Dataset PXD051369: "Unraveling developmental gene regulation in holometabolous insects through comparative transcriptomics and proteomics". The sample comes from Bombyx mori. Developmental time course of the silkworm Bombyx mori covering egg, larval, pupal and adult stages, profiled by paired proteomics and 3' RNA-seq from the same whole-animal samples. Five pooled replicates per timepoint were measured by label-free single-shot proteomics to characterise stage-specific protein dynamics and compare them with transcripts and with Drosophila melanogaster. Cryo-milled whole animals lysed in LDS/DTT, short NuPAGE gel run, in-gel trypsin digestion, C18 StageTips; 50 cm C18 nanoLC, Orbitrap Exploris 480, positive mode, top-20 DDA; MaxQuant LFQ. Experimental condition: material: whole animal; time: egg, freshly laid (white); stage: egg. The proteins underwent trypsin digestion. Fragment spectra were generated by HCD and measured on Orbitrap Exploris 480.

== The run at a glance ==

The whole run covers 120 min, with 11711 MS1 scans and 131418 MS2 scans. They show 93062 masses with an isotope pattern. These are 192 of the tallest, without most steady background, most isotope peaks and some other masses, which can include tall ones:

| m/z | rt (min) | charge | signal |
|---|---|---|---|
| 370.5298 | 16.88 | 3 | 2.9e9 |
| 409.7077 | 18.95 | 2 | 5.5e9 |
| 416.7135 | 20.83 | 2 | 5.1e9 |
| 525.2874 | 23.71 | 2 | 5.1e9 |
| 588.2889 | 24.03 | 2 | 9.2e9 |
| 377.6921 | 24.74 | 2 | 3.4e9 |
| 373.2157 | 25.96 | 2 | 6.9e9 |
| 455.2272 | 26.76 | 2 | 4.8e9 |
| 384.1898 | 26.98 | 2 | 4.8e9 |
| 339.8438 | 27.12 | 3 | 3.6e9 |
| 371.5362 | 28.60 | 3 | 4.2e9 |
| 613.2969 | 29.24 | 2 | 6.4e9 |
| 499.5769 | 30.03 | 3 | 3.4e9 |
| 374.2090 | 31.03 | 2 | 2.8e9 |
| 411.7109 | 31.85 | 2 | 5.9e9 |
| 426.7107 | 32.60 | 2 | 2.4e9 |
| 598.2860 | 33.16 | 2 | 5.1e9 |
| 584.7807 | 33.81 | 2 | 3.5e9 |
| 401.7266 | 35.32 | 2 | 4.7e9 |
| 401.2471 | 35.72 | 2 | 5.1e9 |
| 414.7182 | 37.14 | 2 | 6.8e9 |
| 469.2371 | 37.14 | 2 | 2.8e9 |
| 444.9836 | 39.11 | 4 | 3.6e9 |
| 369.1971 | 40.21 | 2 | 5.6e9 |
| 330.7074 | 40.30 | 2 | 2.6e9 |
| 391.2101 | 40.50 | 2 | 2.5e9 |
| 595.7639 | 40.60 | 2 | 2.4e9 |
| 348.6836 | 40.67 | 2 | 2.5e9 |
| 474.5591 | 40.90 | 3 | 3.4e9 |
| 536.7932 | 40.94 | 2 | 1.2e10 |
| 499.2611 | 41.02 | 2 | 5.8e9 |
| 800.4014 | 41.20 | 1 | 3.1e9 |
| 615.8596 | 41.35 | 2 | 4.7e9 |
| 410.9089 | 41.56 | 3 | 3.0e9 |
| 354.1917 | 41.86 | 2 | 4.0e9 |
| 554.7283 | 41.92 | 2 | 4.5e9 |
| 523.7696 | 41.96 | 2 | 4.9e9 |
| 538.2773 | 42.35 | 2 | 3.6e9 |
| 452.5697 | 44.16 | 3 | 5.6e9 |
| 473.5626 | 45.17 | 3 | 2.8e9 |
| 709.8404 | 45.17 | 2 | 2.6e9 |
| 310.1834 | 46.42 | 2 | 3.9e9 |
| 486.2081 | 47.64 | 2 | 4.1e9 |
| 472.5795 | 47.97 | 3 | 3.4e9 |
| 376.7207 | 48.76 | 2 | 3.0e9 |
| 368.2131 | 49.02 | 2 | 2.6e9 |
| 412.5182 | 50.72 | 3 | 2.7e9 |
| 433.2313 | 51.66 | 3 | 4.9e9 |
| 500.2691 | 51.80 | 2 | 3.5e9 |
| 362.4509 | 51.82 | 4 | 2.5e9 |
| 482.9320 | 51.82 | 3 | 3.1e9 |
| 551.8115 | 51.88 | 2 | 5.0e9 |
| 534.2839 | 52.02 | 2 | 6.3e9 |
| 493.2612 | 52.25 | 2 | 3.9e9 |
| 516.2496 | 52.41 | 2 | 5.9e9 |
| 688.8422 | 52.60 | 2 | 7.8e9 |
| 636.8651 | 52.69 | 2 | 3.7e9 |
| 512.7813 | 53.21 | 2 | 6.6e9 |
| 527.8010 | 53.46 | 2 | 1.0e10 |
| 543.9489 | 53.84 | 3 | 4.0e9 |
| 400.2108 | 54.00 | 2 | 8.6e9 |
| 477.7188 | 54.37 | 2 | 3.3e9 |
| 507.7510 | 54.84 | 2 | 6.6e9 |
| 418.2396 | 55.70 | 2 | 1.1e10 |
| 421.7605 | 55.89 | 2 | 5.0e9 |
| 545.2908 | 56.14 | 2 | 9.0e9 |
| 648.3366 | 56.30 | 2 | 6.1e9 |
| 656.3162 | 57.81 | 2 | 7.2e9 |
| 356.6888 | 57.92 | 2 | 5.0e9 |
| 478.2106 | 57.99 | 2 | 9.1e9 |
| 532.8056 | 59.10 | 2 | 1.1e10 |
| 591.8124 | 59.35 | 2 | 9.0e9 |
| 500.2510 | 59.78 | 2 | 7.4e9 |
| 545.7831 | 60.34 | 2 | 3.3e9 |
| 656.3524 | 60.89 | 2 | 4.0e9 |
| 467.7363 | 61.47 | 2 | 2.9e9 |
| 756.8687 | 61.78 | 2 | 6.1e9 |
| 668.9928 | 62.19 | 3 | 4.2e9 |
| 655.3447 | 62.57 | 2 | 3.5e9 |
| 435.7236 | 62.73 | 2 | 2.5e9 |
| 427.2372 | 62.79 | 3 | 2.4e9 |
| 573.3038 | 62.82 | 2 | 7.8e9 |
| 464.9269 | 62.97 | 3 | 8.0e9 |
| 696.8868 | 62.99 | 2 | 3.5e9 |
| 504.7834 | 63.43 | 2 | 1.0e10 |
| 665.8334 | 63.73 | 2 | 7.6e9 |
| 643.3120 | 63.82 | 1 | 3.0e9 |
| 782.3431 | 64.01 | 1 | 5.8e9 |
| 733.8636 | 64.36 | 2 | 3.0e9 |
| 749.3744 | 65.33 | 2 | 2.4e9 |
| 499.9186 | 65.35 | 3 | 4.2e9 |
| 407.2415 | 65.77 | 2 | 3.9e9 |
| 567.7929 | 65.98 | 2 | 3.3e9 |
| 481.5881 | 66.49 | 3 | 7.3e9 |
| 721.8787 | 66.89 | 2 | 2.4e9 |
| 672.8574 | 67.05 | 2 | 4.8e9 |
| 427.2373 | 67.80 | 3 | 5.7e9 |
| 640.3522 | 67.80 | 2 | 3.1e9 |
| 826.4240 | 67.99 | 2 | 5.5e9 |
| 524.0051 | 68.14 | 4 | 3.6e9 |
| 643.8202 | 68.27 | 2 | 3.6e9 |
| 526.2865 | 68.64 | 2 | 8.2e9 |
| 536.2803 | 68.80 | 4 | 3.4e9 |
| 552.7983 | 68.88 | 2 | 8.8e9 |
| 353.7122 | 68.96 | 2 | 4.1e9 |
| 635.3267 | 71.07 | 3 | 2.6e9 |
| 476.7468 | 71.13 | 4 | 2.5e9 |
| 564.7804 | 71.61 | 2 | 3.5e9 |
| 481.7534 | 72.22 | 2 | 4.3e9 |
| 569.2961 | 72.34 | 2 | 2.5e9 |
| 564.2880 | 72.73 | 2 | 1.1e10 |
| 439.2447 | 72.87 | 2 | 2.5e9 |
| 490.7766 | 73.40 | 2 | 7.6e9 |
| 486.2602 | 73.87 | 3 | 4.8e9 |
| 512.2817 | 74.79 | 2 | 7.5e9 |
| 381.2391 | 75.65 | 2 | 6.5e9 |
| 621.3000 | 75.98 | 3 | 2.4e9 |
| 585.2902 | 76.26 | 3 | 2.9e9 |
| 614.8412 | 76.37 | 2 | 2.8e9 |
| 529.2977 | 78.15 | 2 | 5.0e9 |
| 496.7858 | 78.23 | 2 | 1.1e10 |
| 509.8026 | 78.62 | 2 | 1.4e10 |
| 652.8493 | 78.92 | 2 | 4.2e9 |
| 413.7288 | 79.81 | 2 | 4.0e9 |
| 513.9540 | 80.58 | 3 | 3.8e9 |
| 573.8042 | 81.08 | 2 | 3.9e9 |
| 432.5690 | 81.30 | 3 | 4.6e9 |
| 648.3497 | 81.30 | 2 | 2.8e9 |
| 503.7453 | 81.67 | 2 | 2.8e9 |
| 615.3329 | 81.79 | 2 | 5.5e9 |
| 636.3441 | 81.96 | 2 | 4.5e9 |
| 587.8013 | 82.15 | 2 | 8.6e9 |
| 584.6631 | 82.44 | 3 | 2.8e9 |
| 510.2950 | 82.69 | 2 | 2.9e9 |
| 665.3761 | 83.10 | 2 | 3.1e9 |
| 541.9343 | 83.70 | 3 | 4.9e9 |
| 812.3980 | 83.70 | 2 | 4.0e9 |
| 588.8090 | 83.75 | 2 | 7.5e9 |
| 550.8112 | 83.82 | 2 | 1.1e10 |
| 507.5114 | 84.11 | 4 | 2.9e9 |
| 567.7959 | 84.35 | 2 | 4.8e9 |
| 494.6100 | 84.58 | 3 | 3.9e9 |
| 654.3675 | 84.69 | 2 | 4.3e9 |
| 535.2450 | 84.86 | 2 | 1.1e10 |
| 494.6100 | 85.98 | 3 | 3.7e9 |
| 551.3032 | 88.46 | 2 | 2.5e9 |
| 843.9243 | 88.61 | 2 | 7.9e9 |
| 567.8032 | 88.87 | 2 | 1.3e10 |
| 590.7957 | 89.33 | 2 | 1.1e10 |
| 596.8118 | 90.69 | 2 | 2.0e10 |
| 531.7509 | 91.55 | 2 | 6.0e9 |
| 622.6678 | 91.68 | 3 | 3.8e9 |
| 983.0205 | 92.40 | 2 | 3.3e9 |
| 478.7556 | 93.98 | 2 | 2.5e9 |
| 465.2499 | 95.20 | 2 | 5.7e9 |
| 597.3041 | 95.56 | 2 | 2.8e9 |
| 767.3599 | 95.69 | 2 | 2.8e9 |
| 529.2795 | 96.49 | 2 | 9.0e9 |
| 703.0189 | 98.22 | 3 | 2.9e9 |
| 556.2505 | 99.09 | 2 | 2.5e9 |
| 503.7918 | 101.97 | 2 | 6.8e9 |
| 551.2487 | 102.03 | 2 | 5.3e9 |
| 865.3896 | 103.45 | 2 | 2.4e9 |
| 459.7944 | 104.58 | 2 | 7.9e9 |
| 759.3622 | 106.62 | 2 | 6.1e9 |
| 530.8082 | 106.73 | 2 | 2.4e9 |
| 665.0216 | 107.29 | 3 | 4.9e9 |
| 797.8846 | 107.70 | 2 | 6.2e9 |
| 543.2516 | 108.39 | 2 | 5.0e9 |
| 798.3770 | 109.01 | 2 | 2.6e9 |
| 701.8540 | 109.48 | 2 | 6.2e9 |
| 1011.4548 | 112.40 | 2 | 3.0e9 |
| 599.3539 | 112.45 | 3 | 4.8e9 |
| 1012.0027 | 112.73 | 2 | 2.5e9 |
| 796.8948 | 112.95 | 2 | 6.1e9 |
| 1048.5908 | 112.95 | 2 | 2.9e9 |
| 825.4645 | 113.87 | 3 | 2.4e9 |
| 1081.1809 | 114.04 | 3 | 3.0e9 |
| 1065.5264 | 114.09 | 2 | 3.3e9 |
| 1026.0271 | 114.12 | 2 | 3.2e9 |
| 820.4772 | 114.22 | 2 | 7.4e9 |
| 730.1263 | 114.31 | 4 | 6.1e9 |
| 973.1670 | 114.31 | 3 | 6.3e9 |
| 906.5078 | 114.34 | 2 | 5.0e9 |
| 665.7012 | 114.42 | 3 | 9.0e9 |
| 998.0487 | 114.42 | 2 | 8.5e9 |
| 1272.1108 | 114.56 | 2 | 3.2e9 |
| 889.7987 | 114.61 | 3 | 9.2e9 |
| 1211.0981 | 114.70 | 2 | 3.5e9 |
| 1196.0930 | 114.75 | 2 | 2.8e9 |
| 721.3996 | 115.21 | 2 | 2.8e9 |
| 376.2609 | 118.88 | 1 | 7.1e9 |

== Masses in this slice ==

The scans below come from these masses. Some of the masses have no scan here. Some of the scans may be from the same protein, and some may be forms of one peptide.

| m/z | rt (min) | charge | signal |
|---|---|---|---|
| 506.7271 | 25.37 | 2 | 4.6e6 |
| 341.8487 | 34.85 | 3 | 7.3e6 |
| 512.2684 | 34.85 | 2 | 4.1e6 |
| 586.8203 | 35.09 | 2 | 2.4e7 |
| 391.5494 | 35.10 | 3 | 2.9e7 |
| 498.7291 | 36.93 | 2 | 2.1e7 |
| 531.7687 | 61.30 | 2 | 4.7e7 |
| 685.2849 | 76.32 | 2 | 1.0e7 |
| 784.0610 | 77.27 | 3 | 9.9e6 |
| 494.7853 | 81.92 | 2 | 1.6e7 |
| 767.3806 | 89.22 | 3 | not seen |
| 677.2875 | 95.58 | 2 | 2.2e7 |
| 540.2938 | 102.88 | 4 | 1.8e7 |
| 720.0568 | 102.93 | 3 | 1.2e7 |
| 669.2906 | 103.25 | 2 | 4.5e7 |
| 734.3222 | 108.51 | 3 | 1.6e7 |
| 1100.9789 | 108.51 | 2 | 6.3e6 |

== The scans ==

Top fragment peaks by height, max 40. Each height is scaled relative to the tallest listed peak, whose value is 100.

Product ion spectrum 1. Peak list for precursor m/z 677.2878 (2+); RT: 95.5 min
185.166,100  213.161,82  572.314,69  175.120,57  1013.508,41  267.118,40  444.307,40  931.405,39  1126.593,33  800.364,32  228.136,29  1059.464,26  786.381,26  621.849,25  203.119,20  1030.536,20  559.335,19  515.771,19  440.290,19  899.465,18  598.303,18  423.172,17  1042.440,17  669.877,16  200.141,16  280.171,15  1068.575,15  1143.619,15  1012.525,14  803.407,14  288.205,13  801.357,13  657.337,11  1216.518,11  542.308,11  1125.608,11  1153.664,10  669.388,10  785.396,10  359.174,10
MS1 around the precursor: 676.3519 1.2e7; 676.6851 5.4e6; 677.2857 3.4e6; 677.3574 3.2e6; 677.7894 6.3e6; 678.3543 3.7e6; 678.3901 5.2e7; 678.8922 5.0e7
Peptide: M[Oxidation]FQMSDEFFR
Confidence: 0.99
Fragment matches:
185.166,100 [n/a]  213.161,82 [n/a]  572.314,69 [n/a]  175.120,57 [y1]  1013.508,41 [n/a]  267.118,40 [a2]  444.307,40 [n/a]  931.405,39 [y7]  1126.593,33 [n/a]  800.364,32 [y6]  228.136,29 [n/a]  1059.464,26 [y8]  786.381,26 [n/a]  621.849,25 [n/a]  203.119,20 [n/a]  1030.536,20 [n/a]  559.335,19 [n/a]  515.771,19 [n/a]  440.290,19 [n/a]  899.465,18 [n/a]  598.303,18 [y4]  423.172,17 [b3]  1042.440,17 [y8-17]  669.877,16 [n/a]  200.141,16 [n/a]  280.171,15 [n/a]  1068.575,15 [n/a]  1143.619,15 [n/a]  1012.525,14 [n/a]  803.407,14 [n/a]  288.205,13 [n/a]  801.357,13 [n/a]  657.337,11 [n/a]  1216.518,11 [n/a]  542.308,11 [n/a]  1125.608,11 [n/a]  1153.664,10 [n/a]  669.388,10 [n/a]  785.396,10 [n/a]  359.174,10 [b3-64]

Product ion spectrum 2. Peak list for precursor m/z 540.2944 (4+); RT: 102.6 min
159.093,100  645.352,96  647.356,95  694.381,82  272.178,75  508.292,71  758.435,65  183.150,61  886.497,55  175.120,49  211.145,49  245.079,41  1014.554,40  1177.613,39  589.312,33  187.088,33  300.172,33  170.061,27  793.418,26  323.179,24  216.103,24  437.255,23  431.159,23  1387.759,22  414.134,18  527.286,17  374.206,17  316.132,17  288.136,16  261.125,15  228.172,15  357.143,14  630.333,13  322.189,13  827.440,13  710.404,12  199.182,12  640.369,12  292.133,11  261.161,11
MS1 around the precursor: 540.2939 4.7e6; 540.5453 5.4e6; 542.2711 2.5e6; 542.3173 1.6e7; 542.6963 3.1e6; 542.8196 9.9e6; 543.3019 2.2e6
Peptide: LWEDVKPLYQQLHAYVR
Confidence: 0.99
Fragment matches:
159.093,100 [W immonium]  645.352,96 [y5]  647.356,95 [n/a]  694.381,82 [y11(2+)]  272.178,75 [a2]  508.292,71 [y4]  758.435,65 [y6]  183.150,61 [internal PL-28]  886.497,55 [y7]  175.120,49 [y1]  211.145,49 [internal PL]  245.079,41 [internal ED]  1014.554,40 [y8]  1177.613,39 [y9]  589.312,33 [y9(2+)]  187.088,33 [n/a]  300.172,33 [b2]  170.061,27 [n/a]  793.418,26 [n/a]  323.179,24 [y5(2+)]  216.103,24 [n/a]  437.255,23 [y3]  431.159,23 [internal WED]  1387.759,22 [y11]  414.134,18 [n/a]  527.286,17 [n/a]  374.206,17 [n/a]  316.132,17 [internal WE]  288.136,16 [internal WE-28]  261.125,15 [n/a]  228.172,15 [internal VK]  357.143,14 [n/a]  630.333,13 [internal PLYQQ]  322.189,13 [internal LHA]  827.440,13 [n/a]  710.404,12 [n/a]  199.182,12 [n/a]  640.369,12 [n/a]  292.133,11 [internal YQ]  261.161,11 [n/a]

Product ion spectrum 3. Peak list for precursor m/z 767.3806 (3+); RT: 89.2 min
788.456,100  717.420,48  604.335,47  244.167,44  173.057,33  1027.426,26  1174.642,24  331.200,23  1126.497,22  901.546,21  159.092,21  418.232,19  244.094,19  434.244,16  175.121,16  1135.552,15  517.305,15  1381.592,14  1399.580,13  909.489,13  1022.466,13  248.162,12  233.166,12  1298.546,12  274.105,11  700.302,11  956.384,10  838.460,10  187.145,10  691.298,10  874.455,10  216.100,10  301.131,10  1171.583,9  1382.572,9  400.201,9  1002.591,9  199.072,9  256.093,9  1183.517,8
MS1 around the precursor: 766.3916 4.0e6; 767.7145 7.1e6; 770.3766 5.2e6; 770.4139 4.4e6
Peptide: DGANQGFHEAVGDTIALSVSSPK
Confidence: 0.99
Fragment matches:
788.456,100 [y8]  717.420,48 [y7]  604.335,47 [y6]  244.167,44 [y2]  173.057,33 [b2]  1027.426,26 [b10]  1174.642,24 [y12]  331.200,23 [y3]  1126.497,22 [b11]  901.546,21 [y9]  159.092,21 [n/a]  418.232,19 [y4]  244.094,19 [b3]  434.244,16 [n/a]  175.121,16 [n/a]  1135.552,15 [n/a]  517.305,15 [y5]  1381.592,14 [b14-18]  1399.580,13 [b14]  909.489,13 [n/a]  1022.466,13 [n/a]  248.162,12 [n/a]  233.166,12 [n/a]  1298.546,12 [b13]  274.105,11 [internal GDT]  700.302,11 [b14(2+)]  956.384,10 [b9]  838.460,10 [n/a]  187.145,10 [n/a]  691.298,10 [b14-18(2+)]  874.455,10 [n/a]  216.100,10 [a3]  301.131,10 [n/a]  1171.583,9 [n/a]  1382.572,9 [b14-17]  400.201,9 [n/a]  1002.591,9 [y10]  199.072,9 [n/a]  256.093,9 [internal GDT-18]  1183.517,8 [b12]

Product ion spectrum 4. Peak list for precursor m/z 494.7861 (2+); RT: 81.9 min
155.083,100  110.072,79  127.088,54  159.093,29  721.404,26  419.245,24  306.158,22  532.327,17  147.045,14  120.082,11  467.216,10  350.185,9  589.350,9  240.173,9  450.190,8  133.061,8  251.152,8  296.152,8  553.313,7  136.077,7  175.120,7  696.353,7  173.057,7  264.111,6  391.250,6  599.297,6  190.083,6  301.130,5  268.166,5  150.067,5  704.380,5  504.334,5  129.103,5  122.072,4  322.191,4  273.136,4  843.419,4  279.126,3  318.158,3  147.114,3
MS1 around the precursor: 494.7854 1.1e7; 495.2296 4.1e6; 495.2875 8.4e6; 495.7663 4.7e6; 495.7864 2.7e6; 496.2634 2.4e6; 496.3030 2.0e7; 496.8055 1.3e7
Peptide: GPIPAHLLGN
Confidence: 0.98
Fragment matches:
155.083,100 [b2]  110.072,79 [H immonium]  127.088,54 [a2]  159.093,29 [n/a]  721.404,26 [y7]  419.245,24 [internal IPAH]  306.158,22 [internal PAH]  532.327,17 [internal PAHLL]  147.045,14 [n/a]  120.082,11 [n/a]  467.216,10 [n/a]  350.185,9 [n/a]  589.350,9 [internal PAHLLG]  240.173,9 [a3]  450.190,8 [n/a]  133.061,8 [y1]  251.152,8 [internal HL]  296.152,8 [n/a]  553.313,7 [y5]  136.077,7 [n/a]  175.120,7 [n/a]  696.353,7 [n/a]  173.057,7 [y2-17]  264.111,6 [n/a]  391.250,6 [n/a]  599.297,6 [n/a]  190.083,6 [y2]  301.130,5 [n/a]  268.166,5 [b3]  150.067,5 [n/a]  704.380,5 [y7-17]  504.334,5 [n/a]  129.103,5 [n/a]  122.072,4 [n/a]  322.191,4 [internal AHL]  273.136,4 [n/a]  843.419,4 [n/a]  279.126,3 [n/a]  318.158,3 [n/a]  147.114,3 [n/a]

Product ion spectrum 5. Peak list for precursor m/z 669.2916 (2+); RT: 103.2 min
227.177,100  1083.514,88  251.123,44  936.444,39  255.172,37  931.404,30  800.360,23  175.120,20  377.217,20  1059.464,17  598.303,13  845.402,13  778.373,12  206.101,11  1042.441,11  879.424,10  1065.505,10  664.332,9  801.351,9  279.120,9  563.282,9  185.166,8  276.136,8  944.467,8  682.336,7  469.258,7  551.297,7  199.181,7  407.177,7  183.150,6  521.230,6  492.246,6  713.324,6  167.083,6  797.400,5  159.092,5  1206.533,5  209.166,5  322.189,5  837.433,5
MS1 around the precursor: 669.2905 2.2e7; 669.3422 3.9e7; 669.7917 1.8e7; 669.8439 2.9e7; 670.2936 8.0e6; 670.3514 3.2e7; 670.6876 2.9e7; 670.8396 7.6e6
Against scan 1, the neutral mass is about 15.99 Da lighter. Recurring here: that scan's y1, y4, y6, y7 and y8. Shifted by that mass: that scan's b3 to 407.177.
Peptide: MFQMSDEFFR
Confidence: 0.99
Fragment matches:
227.177,100 [n/a]  1083.514,88 [n/a]  251.123,44 [a2]  936.444,39 [n/a]  255.172,37 [n/a]  931.404,30 [y7]  800.360,23 [y6]  175.120,20 [y1]  377.217,20 [n/a]  1059.464,17 [y8]  598.303,13 [y4]  845.402,13 [n/a]  778.373,12 [n/a]  206.101,11 [n/a]  1042.441,11 [y8-17]  879.424,10 [n/a]  1065.505,10 [n/a]  664.332,9 [n/a]  801.351,9 [n/a]  279.120,9 [b2]  563.282,9 [n/a]  185.166,8 [n/a]  276.136,8 [n/a]  944.467,8 [n/a]  682.336,7 [n/a]  469.258,7 [y3]  551.297,7 [n/a]  199.181,7 [n/a]  407.177,7 [b3]  183.150,6 [n/a]  521.230,6 [y8-18(2+)]  492.246,6 [n/a]  713.324,6 [y5]  167.083,6 [n/a]  797.400,5 [n/a]  159.092,5 [n/a]  1206.533,5 [y9]  209.166,5 [n/a]  322.189,5 [y2]  837.433,5 [n/a]

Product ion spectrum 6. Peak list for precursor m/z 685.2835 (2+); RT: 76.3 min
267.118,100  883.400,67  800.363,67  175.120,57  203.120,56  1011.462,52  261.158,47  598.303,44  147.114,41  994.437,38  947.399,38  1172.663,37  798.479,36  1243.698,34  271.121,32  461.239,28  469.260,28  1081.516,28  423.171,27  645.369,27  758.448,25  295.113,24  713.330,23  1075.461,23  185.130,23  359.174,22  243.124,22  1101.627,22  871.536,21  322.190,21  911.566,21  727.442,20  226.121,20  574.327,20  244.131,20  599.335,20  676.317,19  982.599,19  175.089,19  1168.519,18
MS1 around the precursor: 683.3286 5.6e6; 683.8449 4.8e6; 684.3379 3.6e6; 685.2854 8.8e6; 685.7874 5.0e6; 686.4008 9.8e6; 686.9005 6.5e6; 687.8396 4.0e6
Relative to scan 1, this peptide measures about 15.99 Da heavier. The peaks in common include that scan's b3, y1, y4 and y6. Moved by the same mass: that scan's y7 to 947.399, y8 to 1075.461.
Peptide: M[Oxidation]FQM[Oxidation]SDEFFR
Confidence: 0.99
Fragment matches:
267.118,100 [a2]  883.400,67 [y7-64]  800.363,67 [y6]  175.120,57 [y1]  203.120,56 [n/a]  1011.462,52 [y8-64]  261.158,47 [n/a]  598.303,44 [y4]  147.114,41 [n/a]  994.437,38 [n/a]  947.399,38 [y7]  1172.663,37 [n/a]  798.479,36 [n/a]  1243.698,34 [n/a]  271.121,32 [n/a]  461.239,28 [n/a]  469.260,28 [y3]  1081.516,28 [n/a]  423.171,27 [b3]  645.369,27 [n/a]  758.448,25 [n/a]  295.113,24 [b2]  713.330,23 [y5]  1075.461,23 [y8]  185.130,23 [n/a]  359.174,22 [b3-64]  243.124,22 [n/a]  1101.627,22 [n/a]  871.536,21 [n/a]  322.190,21 [y2]  911.566,21 [n/a]  727.442,20 [n/a]  226.121,20 [n/a]  574.327,20 [n/a]  244.131,20 [n/a]  599.335,20 [n/a]  676.317,19 [n/a]  982.599,19 [n/a]  175.089,19 [n/a]  1168.519,18 [n/a]

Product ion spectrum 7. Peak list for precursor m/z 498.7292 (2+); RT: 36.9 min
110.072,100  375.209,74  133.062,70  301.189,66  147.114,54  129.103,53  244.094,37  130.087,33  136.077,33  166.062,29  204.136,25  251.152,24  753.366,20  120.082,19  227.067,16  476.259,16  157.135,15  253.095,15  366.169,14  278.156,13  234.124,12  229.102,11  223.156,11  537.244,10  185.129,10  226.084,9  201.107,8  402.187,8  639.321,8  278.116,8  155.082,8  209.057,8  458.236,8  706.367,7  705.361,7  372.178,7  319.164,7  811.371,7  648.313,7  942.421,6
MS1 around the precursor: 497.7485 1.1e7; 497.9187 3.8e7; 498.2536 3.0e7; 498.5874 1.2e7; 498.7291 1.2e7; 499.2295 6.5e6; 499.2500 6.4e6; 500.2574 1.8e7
Peptide: DQNYTPMK
Confidence: 0.99
Fragment matches:
110.072,100 [n/a]  375.209,74 [y3]  133.062,70 [n/a]  301.189,66 [n/a]  147.114,54 [y1]  129.103,53 [y1-18]  244.094,37 [b2]  130.087,33 [y1-17]  136.077,33 [Y immonium]  166.062,29 [n/a]  204.136,25 [n/a]  251.152,24 [n/a]  753.366,20 [y6]  120.082,19 [n/a]  227.067,16 [b2-17]  476.259,16 [y4]  157.135,15 [n/a]  253.095,15 [n/a]  366.169,14 [n/a]  278.156,13 [y2]  234.124,12 [n/a]  229.102,11 [n/a]  223.156,11 [n/a]  537.244,10 [n/a]  185.129,10 [n/a]  226.084,9 [b2-18]  201.107,8 [n/a]  402.187,8 [n/a]  639.321,8 [y5]  278.116,8 [n/a]  155.082,8 [n/a]  209.057,8 [n/a]  458.236,8 [n/a]  706.367,7 [n/a]  705.361,7 [n/a]  372.178,7 [n/a]  319.164,7 [n/a]  811.371,7 [n/a]  648.313,7 [n/a]  942.421,6 [n/a]

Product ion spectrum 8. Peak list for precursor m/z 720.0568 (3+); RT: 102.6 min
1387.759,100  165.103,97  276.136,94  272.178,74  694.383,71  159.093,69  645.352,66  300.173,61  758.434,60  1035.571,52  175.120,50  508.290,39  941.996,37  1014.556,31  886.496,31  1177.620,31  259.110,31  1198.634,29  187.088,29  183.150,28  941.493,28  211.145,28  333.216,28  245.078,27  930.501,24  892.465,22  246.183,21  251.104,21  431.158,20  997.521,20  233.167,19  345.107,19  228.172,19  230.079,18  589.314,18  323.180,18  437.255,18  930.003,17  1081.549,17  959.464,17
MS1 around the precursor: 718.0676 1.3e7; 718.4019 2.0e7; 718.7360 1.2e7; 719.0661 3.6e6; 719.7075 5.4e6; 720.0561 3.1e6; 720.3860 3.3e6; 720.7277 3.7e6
The same neutral mass as scan 2, in a different charge state and at about the same time. Recurring here: that scan's y5(2+), y6, y7, y8, y9, y9(2+), y11 and y11(2+).
Peptide: LWEDVKPLYQQLHAYVR
Confidence: 0.99
Fragment matches:
1387.759,100 [y11]  165.103,97 [n/a]  276.136,94 [n/a]  272.178,74 [a2]  694.383,71 [y11(2+)]  159.093,69 [W immonium]  645.352,66 [y5]  300.173,61 [b2]  758.434,60 [y6]  1035.571,52 [n/a]  175.120,50 [y1]  508.290,39 [y4]  941.996,37 [n/a]  1014.556,31 [y8]  886.496,31 [y7]  1177.620,31 [y9]  259.110,31 [n/a]  1198.634,29 [n/a]  187.088,29 [n/a]  183.150,28 [internal PL-28]  941.493,28 [n/a]  211.145,28 [internal PL]  333.216,28 [n/a]  245.078,27 [internal ED]  930.501,24 [y15(2+) iso1]  892.465,22 [n/a]  246.183,21 [n/a]  251.104,21 [n/a]  431.158,20 [internal WED]  997.521,20 [y8-17]  233.167,19 [n/a]  345.107,19 [n/a]  228.172,19 [internal VK]  230.079,18 [n/a]  589.314,18 [y9(2+)]  323.180,18 [y5(2+)]  437.255,18 [y3]  930.003,17 [y15(2+)]  1081.549,17 [n/a]  959.464,17 [n/a]

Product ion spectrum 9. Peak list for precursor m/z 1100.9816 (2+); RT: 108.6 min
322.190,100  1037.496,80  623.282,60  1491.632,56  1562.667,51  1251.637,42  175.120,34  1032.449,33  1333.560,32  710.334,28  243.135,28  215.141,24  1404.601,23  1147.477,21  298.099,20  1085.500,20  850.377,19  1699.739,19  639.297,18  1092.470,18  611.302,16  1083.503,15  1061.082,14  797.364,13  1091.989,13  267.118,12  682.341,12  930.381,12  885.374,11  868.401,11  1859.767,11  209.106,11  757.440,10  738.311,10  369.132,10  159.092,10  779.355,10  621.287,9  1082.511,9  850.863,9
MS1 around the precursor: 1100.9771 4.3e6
Peptide: EIVC[Carbamidomethyl]HASAWDFFDGEDFR
Confidence: 0.99
Fragment matches:
322.190,100 [y2]  1037.496,80 [n/a]  623.282,60 [y5]  1491.632,56 [y12]  1562.667,51 [y13]  1251.637,42 [n/a]  175.120,34 [y1]  1032.449,33 [y8]  1333.560,32 [y10]  710.334,28 [b6]  243.135,28 [b2]  215.141,24 [a2]  1404.601,23 [y11]  1147.477,21 [y9]  298.099,20 [internal C[Carbamidomethyl]H]  1085.500,20 [n/a]  850.377,19 [y14(2+)]  1699.739,19 [y14]  639.297,18 [b5]  1092.470,18 [precursor-17(2+)]  611.302,16 [a5]  1083.503,15 [n/a]  1061.082,14 [n/a]  797.364,13 [b7]  1091.989,13 [n/a]  267.118,12 [n/a]  682.341,12 [a6]  930.381,12 [y15(2+)]  885.374,11 [y7]  868.401,11 [b8]  1859.767,11 [y15]  209.106,11 [internal HA]  757.440,10 [n/a]  738.311,10 [y6]  369.132,10 [n/a]  159.092,10 [W immonium]  779.355,10 [b7-18]  621.287,9 [b5-18]  1082.511,9 [n/a]  850.863,9 [n/a]

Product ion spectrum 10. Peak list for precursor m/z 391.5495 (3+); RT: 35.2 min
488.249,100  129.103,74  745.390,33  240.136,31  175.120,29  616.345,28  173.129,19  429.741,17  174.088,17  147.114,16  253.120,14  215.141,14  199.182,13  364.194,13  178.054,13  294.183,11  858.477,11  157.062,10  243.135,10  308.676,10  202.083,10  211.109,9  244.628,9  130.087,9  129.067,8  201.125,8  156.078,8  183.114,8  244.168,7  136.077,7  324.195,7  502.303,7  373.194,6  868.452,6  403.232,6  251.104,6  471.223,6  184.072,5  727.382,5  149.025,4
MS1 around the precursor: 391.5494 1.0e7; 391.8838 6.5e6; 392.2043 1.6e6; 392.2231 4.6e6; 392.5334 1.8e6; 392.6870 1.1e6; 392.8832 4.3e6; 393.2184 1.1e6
Peptide: NSIIEKPTDR
Confidence: 0.99
Fragment matches:
488.249,100 [y4]  129.103,74 [n/a]  745.390,33 [y6]  240.136,31 [n/a]  175.120,29 [y1]  616.345,28 [y5]  173.129,19 [internal SI-28]  429.741,17 [y7(2+)]  174.088,17 [a2]  147.114,16 [n/a]  253.120,14 [n/a]  215.141,14 [internal IE-28]  199.182,13 [n/a]  364.194,13 [y6-18(2+)]  178.054,13 [n/a]  294.183,11 [n/a]  858.477,11 [y7]  157.062,10 [n/a]  243.135,10 [internal IE]  308.676,10 [y5(2+)]  202.083,10 [b2]  211.109,9 [n/a]  244.628,9 [y4(2+)]  130.087,9 [n/a]  129.067,8 [n/a]  201.125,8 [internal SI]  156.078,8 [n/a]  183.114,8 [internal SI-18]  244.168,7 [n/a]  136.077,7 [n/a]  324.195,7 [n/a]  502.303,7 [n/a]  373.194,6 [y6(2+)]  868.452,6 [n/a]  403.232,6 [n/a]  251.104,6 [n/a]  471.223,6 [y4-17]  184.072,5 [b2-18]  727.382,5 [y6-18]  149.025,4 [n/a]

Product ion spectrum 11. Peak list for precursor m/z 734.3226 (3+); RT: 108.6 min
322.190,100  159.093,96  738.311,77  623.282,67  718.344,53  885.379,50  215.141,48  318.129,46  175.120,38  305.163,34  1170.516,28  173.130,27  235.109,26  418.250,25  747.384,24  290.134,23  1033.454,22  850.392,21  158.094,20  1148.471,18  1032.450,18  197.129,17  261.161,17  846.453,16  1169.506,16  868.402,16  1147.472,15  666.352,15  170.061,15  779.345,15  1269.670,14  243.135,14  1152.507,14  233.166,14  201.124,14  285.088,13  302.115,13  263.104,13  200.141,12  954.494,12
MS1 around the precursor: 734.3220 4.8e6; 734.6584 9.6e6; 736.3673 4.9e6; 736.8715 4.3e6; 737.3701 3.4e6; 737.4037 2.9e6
The same neutral mass as scan 9, at another charge and at about the same time. Recurring here: that scan's b8, y1, y2, y5, y6, y7, y8 and y9.
Peptide: EIVC[Carbamidomethyl]HASAWDFFDGEDFR
Confidence: 0.99
Fragment matches:
322.190,100 [y2]  159.093,96 [W immonium]  738.311,77 [y6]  623.282,67 [y5]  718.344,53 [n/a]  885.379,50 [y7]  215.141,48 [a2]  318.129,46 [n/a]  175.120,38 [y1]  305.163,34 [y2-17]  1170.516,28 [n/a]  173.130,27 [n/a]  235.109,26 [internal DF-28]  418.250,25 [n/a]  747.384,24 [n/a]  290.134,23 [n/a]  1033.454,22 [y8 iso1]  850.392,21 [b8-18]  158.094,20 [y1-17]  1148.471,18 [y9 iso1]  1032.450,18 [y8]  197.129,17 [n/a]  261.161,17 [n/a]  846.453,16 [n/a]  1169.506,16 [b10]  868.402,16 [b8]  1147.472,15 [y9]  666.352,15 [n/a]  170.061,15 [n/a]  779.345,15 [n/a]  1269.670,14 [n/a]  243.135,14 [b2]  1152.507,14 [n/a]  233.166,14 [n/a]  201.124,14 [n/a]  285.088,13 [n/a]  302.115,13 [internal WD]  263.104,13 [internal DF]  200.141,12 [n/a]  954.494,12 [n/a]

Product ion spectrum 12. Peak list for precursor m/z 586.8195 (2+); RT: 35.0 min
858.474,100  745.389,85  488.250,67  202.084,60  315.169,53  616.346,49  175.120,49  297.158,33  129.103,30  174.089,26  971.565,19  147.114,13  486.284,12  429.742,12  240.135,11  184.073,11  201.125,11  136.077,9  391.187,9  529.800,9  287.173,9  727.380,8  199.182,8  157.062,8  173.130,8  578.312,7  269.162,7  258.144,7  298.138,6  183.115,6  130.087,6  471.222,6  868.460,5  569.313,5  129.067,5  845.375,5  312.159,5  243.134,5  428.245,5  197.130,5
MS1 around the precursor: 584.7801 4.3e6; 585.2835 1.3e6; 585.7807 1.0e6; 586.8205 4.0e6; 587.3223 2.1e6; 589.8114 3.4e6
The same neutral mass as scan 10, in a different charge state and at about the same time. The peaks in common include scan 10's b2, y1, y4, y5, y6, y7 and y7(2+).
Peptide: NSIIEKPTDR
Confidence: 0.99
Fragment matches:
858.474,100 [y7]  745.389,85 [y6]  488.250,67 [y4]  202.084,60 [b2]  315.169,53 [b3]  616.346,49 [y5]  175.120,49 [y1]  297.158,33 [b3-18]  129.103,30 [n/a]  174.089,26 [a2]  971.565,19 [y8]  147.114,13 [n/a]  486.284,12 [y8(2+)]  429.742,12 [y7(2+)]  240.135,11 [n/a]  184.073,11 [b2-18]  201.125,11 [internal SI]  136.077,9 [n/a]  391.187,9 [n/a]  529.800,9 [y9(2+)]  287.173,9 [a3]  727.380,8 [y6-18]  199.182,8 [n/a]  157.062,8 [n/a]  173.130,8 [internal SI-28]  578.312,7 [precursor-17(2+)]  269.162,7 [n/a]  258.144,7 [n/a]  298.138,6 [b3-17]  183.115,6 [internal SI-18]  130.087,6 [n/a]  471.222,6 [y4-17]  868.460,5 [n/a]  569.313,5 [n/a]  129.067,5 [n/a]  845.375,5 [n/a]  312.159,5 [n/a]  243.134,5 [internal IE]  428.245,5 [n/a]  197.130,5 [n/a]

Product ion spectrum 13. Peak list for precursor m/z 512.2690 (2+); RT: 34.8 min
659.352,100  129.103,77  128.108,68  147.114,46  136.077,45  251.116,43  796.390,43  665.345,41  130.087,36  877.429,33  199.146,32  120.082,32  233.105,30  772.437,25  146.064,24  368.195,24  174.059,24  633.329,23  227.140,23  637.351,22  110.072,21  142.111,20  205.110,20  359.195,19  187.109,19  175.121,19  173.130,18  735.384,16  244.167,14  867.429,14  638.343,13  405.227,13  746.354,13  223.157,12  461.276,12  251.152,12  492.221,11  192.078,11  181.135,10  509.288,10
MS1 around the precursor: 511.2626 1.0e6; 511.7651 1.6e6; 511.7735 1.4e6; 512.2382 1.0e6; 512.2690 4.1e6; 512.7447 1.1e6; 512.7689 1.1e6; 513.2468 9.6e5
Peptide: FTRPYPDK
Confidence: 0.85
Fragment matches:
659.352,100 [n/a]  129.103,77 [y1-18]  128.108,68 [n/a]  147.114,46 [y1]  136.077,45 [Y immonium]  251.116,43 [n/a]  796.390,43 [n/a]  665.345,41 [b5]  130.087,36 [y1-17]  877.429,33 [b7]  199.146,32 [n/a]  120.082,32 [F immonium]  233.105,30 [n/a]  772.437,25 [n/a]  146.064,24 [n/a]  368.195,24 [n/a]  174.059,24 [n/a]  633.329,23 [n/a]  227.140,23 [n/a]  637.351,22 [a5]  110.072,21 [n/a]  142.111,20 [n/a]  205.110,20 [n/a]  359.195,19 [y3]  187.109,19 [n/a]  175.121,19 [n/a]  173.130,18 [n/a]  735.384,16 [n/a]  244.167,14 [n/a]  867.429,14 [n/a]  638.343,13 [n/a]  405.227,13 [b3]  746.354,13 [n/a]  223.157,12 [n/a]  461.276,12 [n/a]  251.152,12 [n/a]  492.221,11 [n/a]  192.078,11 [n/a]  181.135,10 [n/a]  509.288,10 [n/a]

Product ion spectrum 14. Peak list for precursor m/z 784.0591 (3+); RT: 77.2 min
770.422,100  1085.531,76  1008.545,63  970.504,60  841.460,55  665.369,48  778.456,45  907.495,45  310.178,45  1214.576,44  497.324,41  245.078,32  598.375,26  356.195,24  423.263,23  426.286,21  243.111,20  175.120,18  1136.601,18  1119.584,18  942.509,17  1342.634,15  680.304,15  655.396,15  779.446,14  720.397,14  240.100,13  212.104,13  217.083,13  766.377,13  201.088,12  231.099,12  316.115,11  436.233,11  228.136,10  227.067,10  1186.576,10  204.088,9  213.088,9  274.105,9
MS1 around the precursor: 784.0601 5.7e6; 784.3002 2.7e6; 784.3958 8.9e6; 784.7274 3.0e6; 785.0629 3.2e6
Peptide: RVGLATGDAEDEQTEINQLYK
Confidence: 0.99
Fragment matches:
770.422,100 [b8]  1085.531,76 [b11]  1008.545,63 [y8]  970.504,60 [b10]  841.460,55 [b9]  665.369,48 [y5]  778.456,45 [y6]  907.495,45 [y7]  310.178,45 [y2]  1214.576,44 [b12]  497.324,41 [b5]  245.078,32 [internal ED]  598.375,26 [b6]  356.195,24 [internal INQ]  423.263,23 [y3]  426.286,21 [b4]  243.111,20 [internal NQ]  175.120,18 [n/a]  1136.601,18 [y9]  1119.584,18 [y9-17]  942.509,17 [a10]  1342.634,15 [b13]  680.304,15 [n/a]  655.396,15 [b7]  779.446,14 [n/a]  720.397,14 [n/a]  240.100,13 [n/a]  212.104,13 [n/a]  217.083,13 [internal ED-28]  766.377,13 [n/a]  201.088,12 [internal AE]  231.099,12 [internal TE]  316.115,11 [internal DAE]  436.233,11 [n/a]  228.136,10 [internal IN]  227.067,10 [internal ED-18]  1186.576,10 [a12]  204.088,9 [n/a]  213.088,9 [internal TE-18]  274.105,9 [internal TGD]

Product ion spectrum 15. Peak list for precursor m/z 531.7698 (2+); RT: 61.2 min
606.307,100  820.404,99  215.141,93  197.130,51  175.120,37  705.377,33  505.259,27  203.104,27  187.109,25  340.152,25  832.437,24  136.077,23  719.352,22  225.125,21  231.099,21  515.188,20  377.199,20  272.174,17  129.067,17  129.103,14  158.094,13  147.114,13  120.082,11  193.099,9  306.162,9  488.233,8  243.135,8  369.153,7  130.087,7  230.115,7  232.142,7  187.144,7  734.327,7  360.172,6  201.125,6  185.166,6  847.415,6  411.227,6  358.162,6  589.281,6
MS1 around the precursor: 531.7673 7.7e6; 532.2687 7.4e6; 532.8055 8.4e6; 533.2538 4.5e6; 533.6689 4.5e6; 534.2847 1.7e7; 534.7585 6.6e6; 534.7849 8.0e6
Peptide: EIDVTQAMR
Confidence: 0.99
Fragment matches:
606.307,100 [y5]  820.404,99 [y7]  215.141,93 [a2]  197.130,51 [n/a]  175.120,37 [y1]  705.377,33 [y6]  505.259,27 [y4]  203.104,27 [n/a]  187.109,25 [n/a]  340.152,25 [b3-18]  832.437,24 [n/a]  136.077,23 [n/a]  719.352,22 [n/a]  225.125,21 [b2-18]  231.099,21 [n/a]  515.188,20 [n/a]  377.199,20 [y3]  272.174,17 [n/a]  129.067,17 [n/a]  129.103,14 [n/a]  158.094,13 [y1-17]  147.114,13 [n/a]  120.082,11 [n/a]  193.099,9 [n/a]  306.162,9 [y2]  488.233,8 [y4-17]  243.135,8 [b2]  369.153,7 [n/a]  130.087,7 [n/a]  230.115,7 [internal TQ]  232.142,7 [n/a]  187.144,7 [n/a]  734.327,7 [n/a]  360.172,6 [y3-17]  201.125,6 [internal VT]  185.166,6 [n/a]  847.415,6 [n/a]  411.227,6 [n/a]  358.162,6 [b3]  589.281,6 [y5-17]

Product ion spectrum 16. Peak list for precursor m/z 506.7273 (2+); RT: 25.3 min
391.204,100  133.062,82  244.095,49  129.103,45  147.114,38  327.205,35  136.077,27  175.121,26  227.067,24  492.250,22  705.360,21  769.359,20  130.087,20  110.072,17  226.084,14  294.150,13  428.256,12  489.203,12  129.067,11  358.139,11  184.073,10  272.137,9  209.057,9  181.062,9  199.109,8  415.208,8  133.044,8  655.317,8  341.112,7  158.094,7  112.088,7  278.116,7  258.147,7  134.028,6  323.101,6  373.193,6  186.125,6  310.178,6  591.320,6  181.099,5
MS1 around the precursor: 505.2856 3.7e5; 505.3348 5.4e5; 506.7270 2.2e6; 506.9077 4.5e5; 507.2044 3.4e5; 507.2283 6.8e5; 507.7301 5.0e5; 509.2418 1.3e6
Relative to scan 7, the neutral mass is about 16.00 Da heavier. Shared peaks include that scan's b2 and y1. Shifted by that mass: scan 7's y2 to 294.150, y3 to 391.204, y4 to 492.250, y5 to 655.317, y6 to 769.359.
Peptide: DQNYTPM[Oxidation]K
Confidence: 0.99
Fragment matches:
391.204,100 [y3]  133.062,82 [n/a]  244.095,49 [b2]  129.103,45 [y1-18]  147.114,38 [y1]  327.205,35 [y3-64]  136.077,27 [Y immonium]  175.121,26 [n/a]  227.067,24 [b2-17]  492.250,22 [y4]  705.360,21 [y6-64]  769.359,20 [y6]  130.087,20 [y1-17]  110.072,17 [n/a]  226.084,14 [b2-18]  294.150,13 [y2]  428.256,12 [y4-64]  489.203,12 [n/a]  129.067,11 [n/a]  358.139,11 [b3]  184.073,10 [n/a]  272.137,9 [n/a]  209.057,9 [n/a]  181.062,9 [n/a]  199.109,8 [internal TP]  415.208,8 [n/a]  133.044,8 [n/a]  655.317,8 [y5]  341.112,7 [b3-17]  158.094,7 [n/a]  112.088,7 [n/a]  278.116,7 [internal NY]  258.147,7 [n/a]  134.028,6 [n/a]  323.101,6 [n/a]  373.193,6 [y3-18]  186.125,6 [n/a]  310.178,6 [n/a]  591.320,6 [y5-64]  181.099,5 [internal TP-18]

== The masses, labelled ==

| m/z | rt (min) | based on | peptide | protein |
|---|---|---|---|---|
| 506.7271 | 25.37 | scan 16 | DQNYTPM[Oxidation]K | BmAcer |
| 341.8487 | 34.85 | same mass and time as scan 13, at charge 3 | FTRPYPDK | BmAcer |
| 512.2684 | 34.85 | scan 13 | FTRPYPDK | BmAcer |
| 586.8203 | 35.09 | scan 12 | NSIIEKPTDR | BmAcer |
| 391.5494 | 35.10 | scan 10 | NSIIEKPTDR | BmAcer |
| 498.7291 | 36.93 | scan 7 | DQNYTPMK | BmAcer |
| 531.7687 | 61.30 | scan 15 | EIDVTQAMR | BmAcer |
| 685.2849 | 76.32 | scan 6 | M[Oxidation]FQM[Oxidation]SDEFFR | BmAcer |
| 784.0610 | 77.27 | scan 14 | RVGLATGDAEDEQTEINQLYK | BmAcer |
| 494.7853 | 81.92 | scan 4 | GPIPAHLLGN | BmAcer |
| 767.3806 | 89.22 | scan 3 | DGANQGFHEAVGDTIALSVSSPK | BmAcer |
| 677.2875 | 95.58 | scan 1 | M[Oxidation]FQMSDEFFR | BmAcer |
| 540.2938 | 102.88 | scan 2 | LWEDVKPLYQQLHAYVR | BmAcer |
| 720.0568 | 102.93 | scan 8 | LWEDVKPLYQQLHAYVR | BmAcer |
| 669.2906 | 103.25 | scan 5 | MFQMSDEFFR | BmAcer |
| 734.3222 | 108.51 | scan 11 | EIVC[Carbamidomethyl]HASAWDFFDGEDFR | BmAcer |
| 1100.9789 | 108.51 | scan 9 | EIVC[Carbamidomethyl]HASAWDFFDGEDFR | BmAcer |

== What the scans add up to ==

- Scans 1, 2, 3, 4, 5, 6, 7, 8, 9, 10, 11, 12, 13, 14, 15 and 16: 10 peptides of Angiotensin-converting enzyme (BmAcer, Q9NDS8). These scans cover residues 231-247, 263-272, 284-291, 293-319, 333-360, 397-419 and 423-443 of its 648 residues.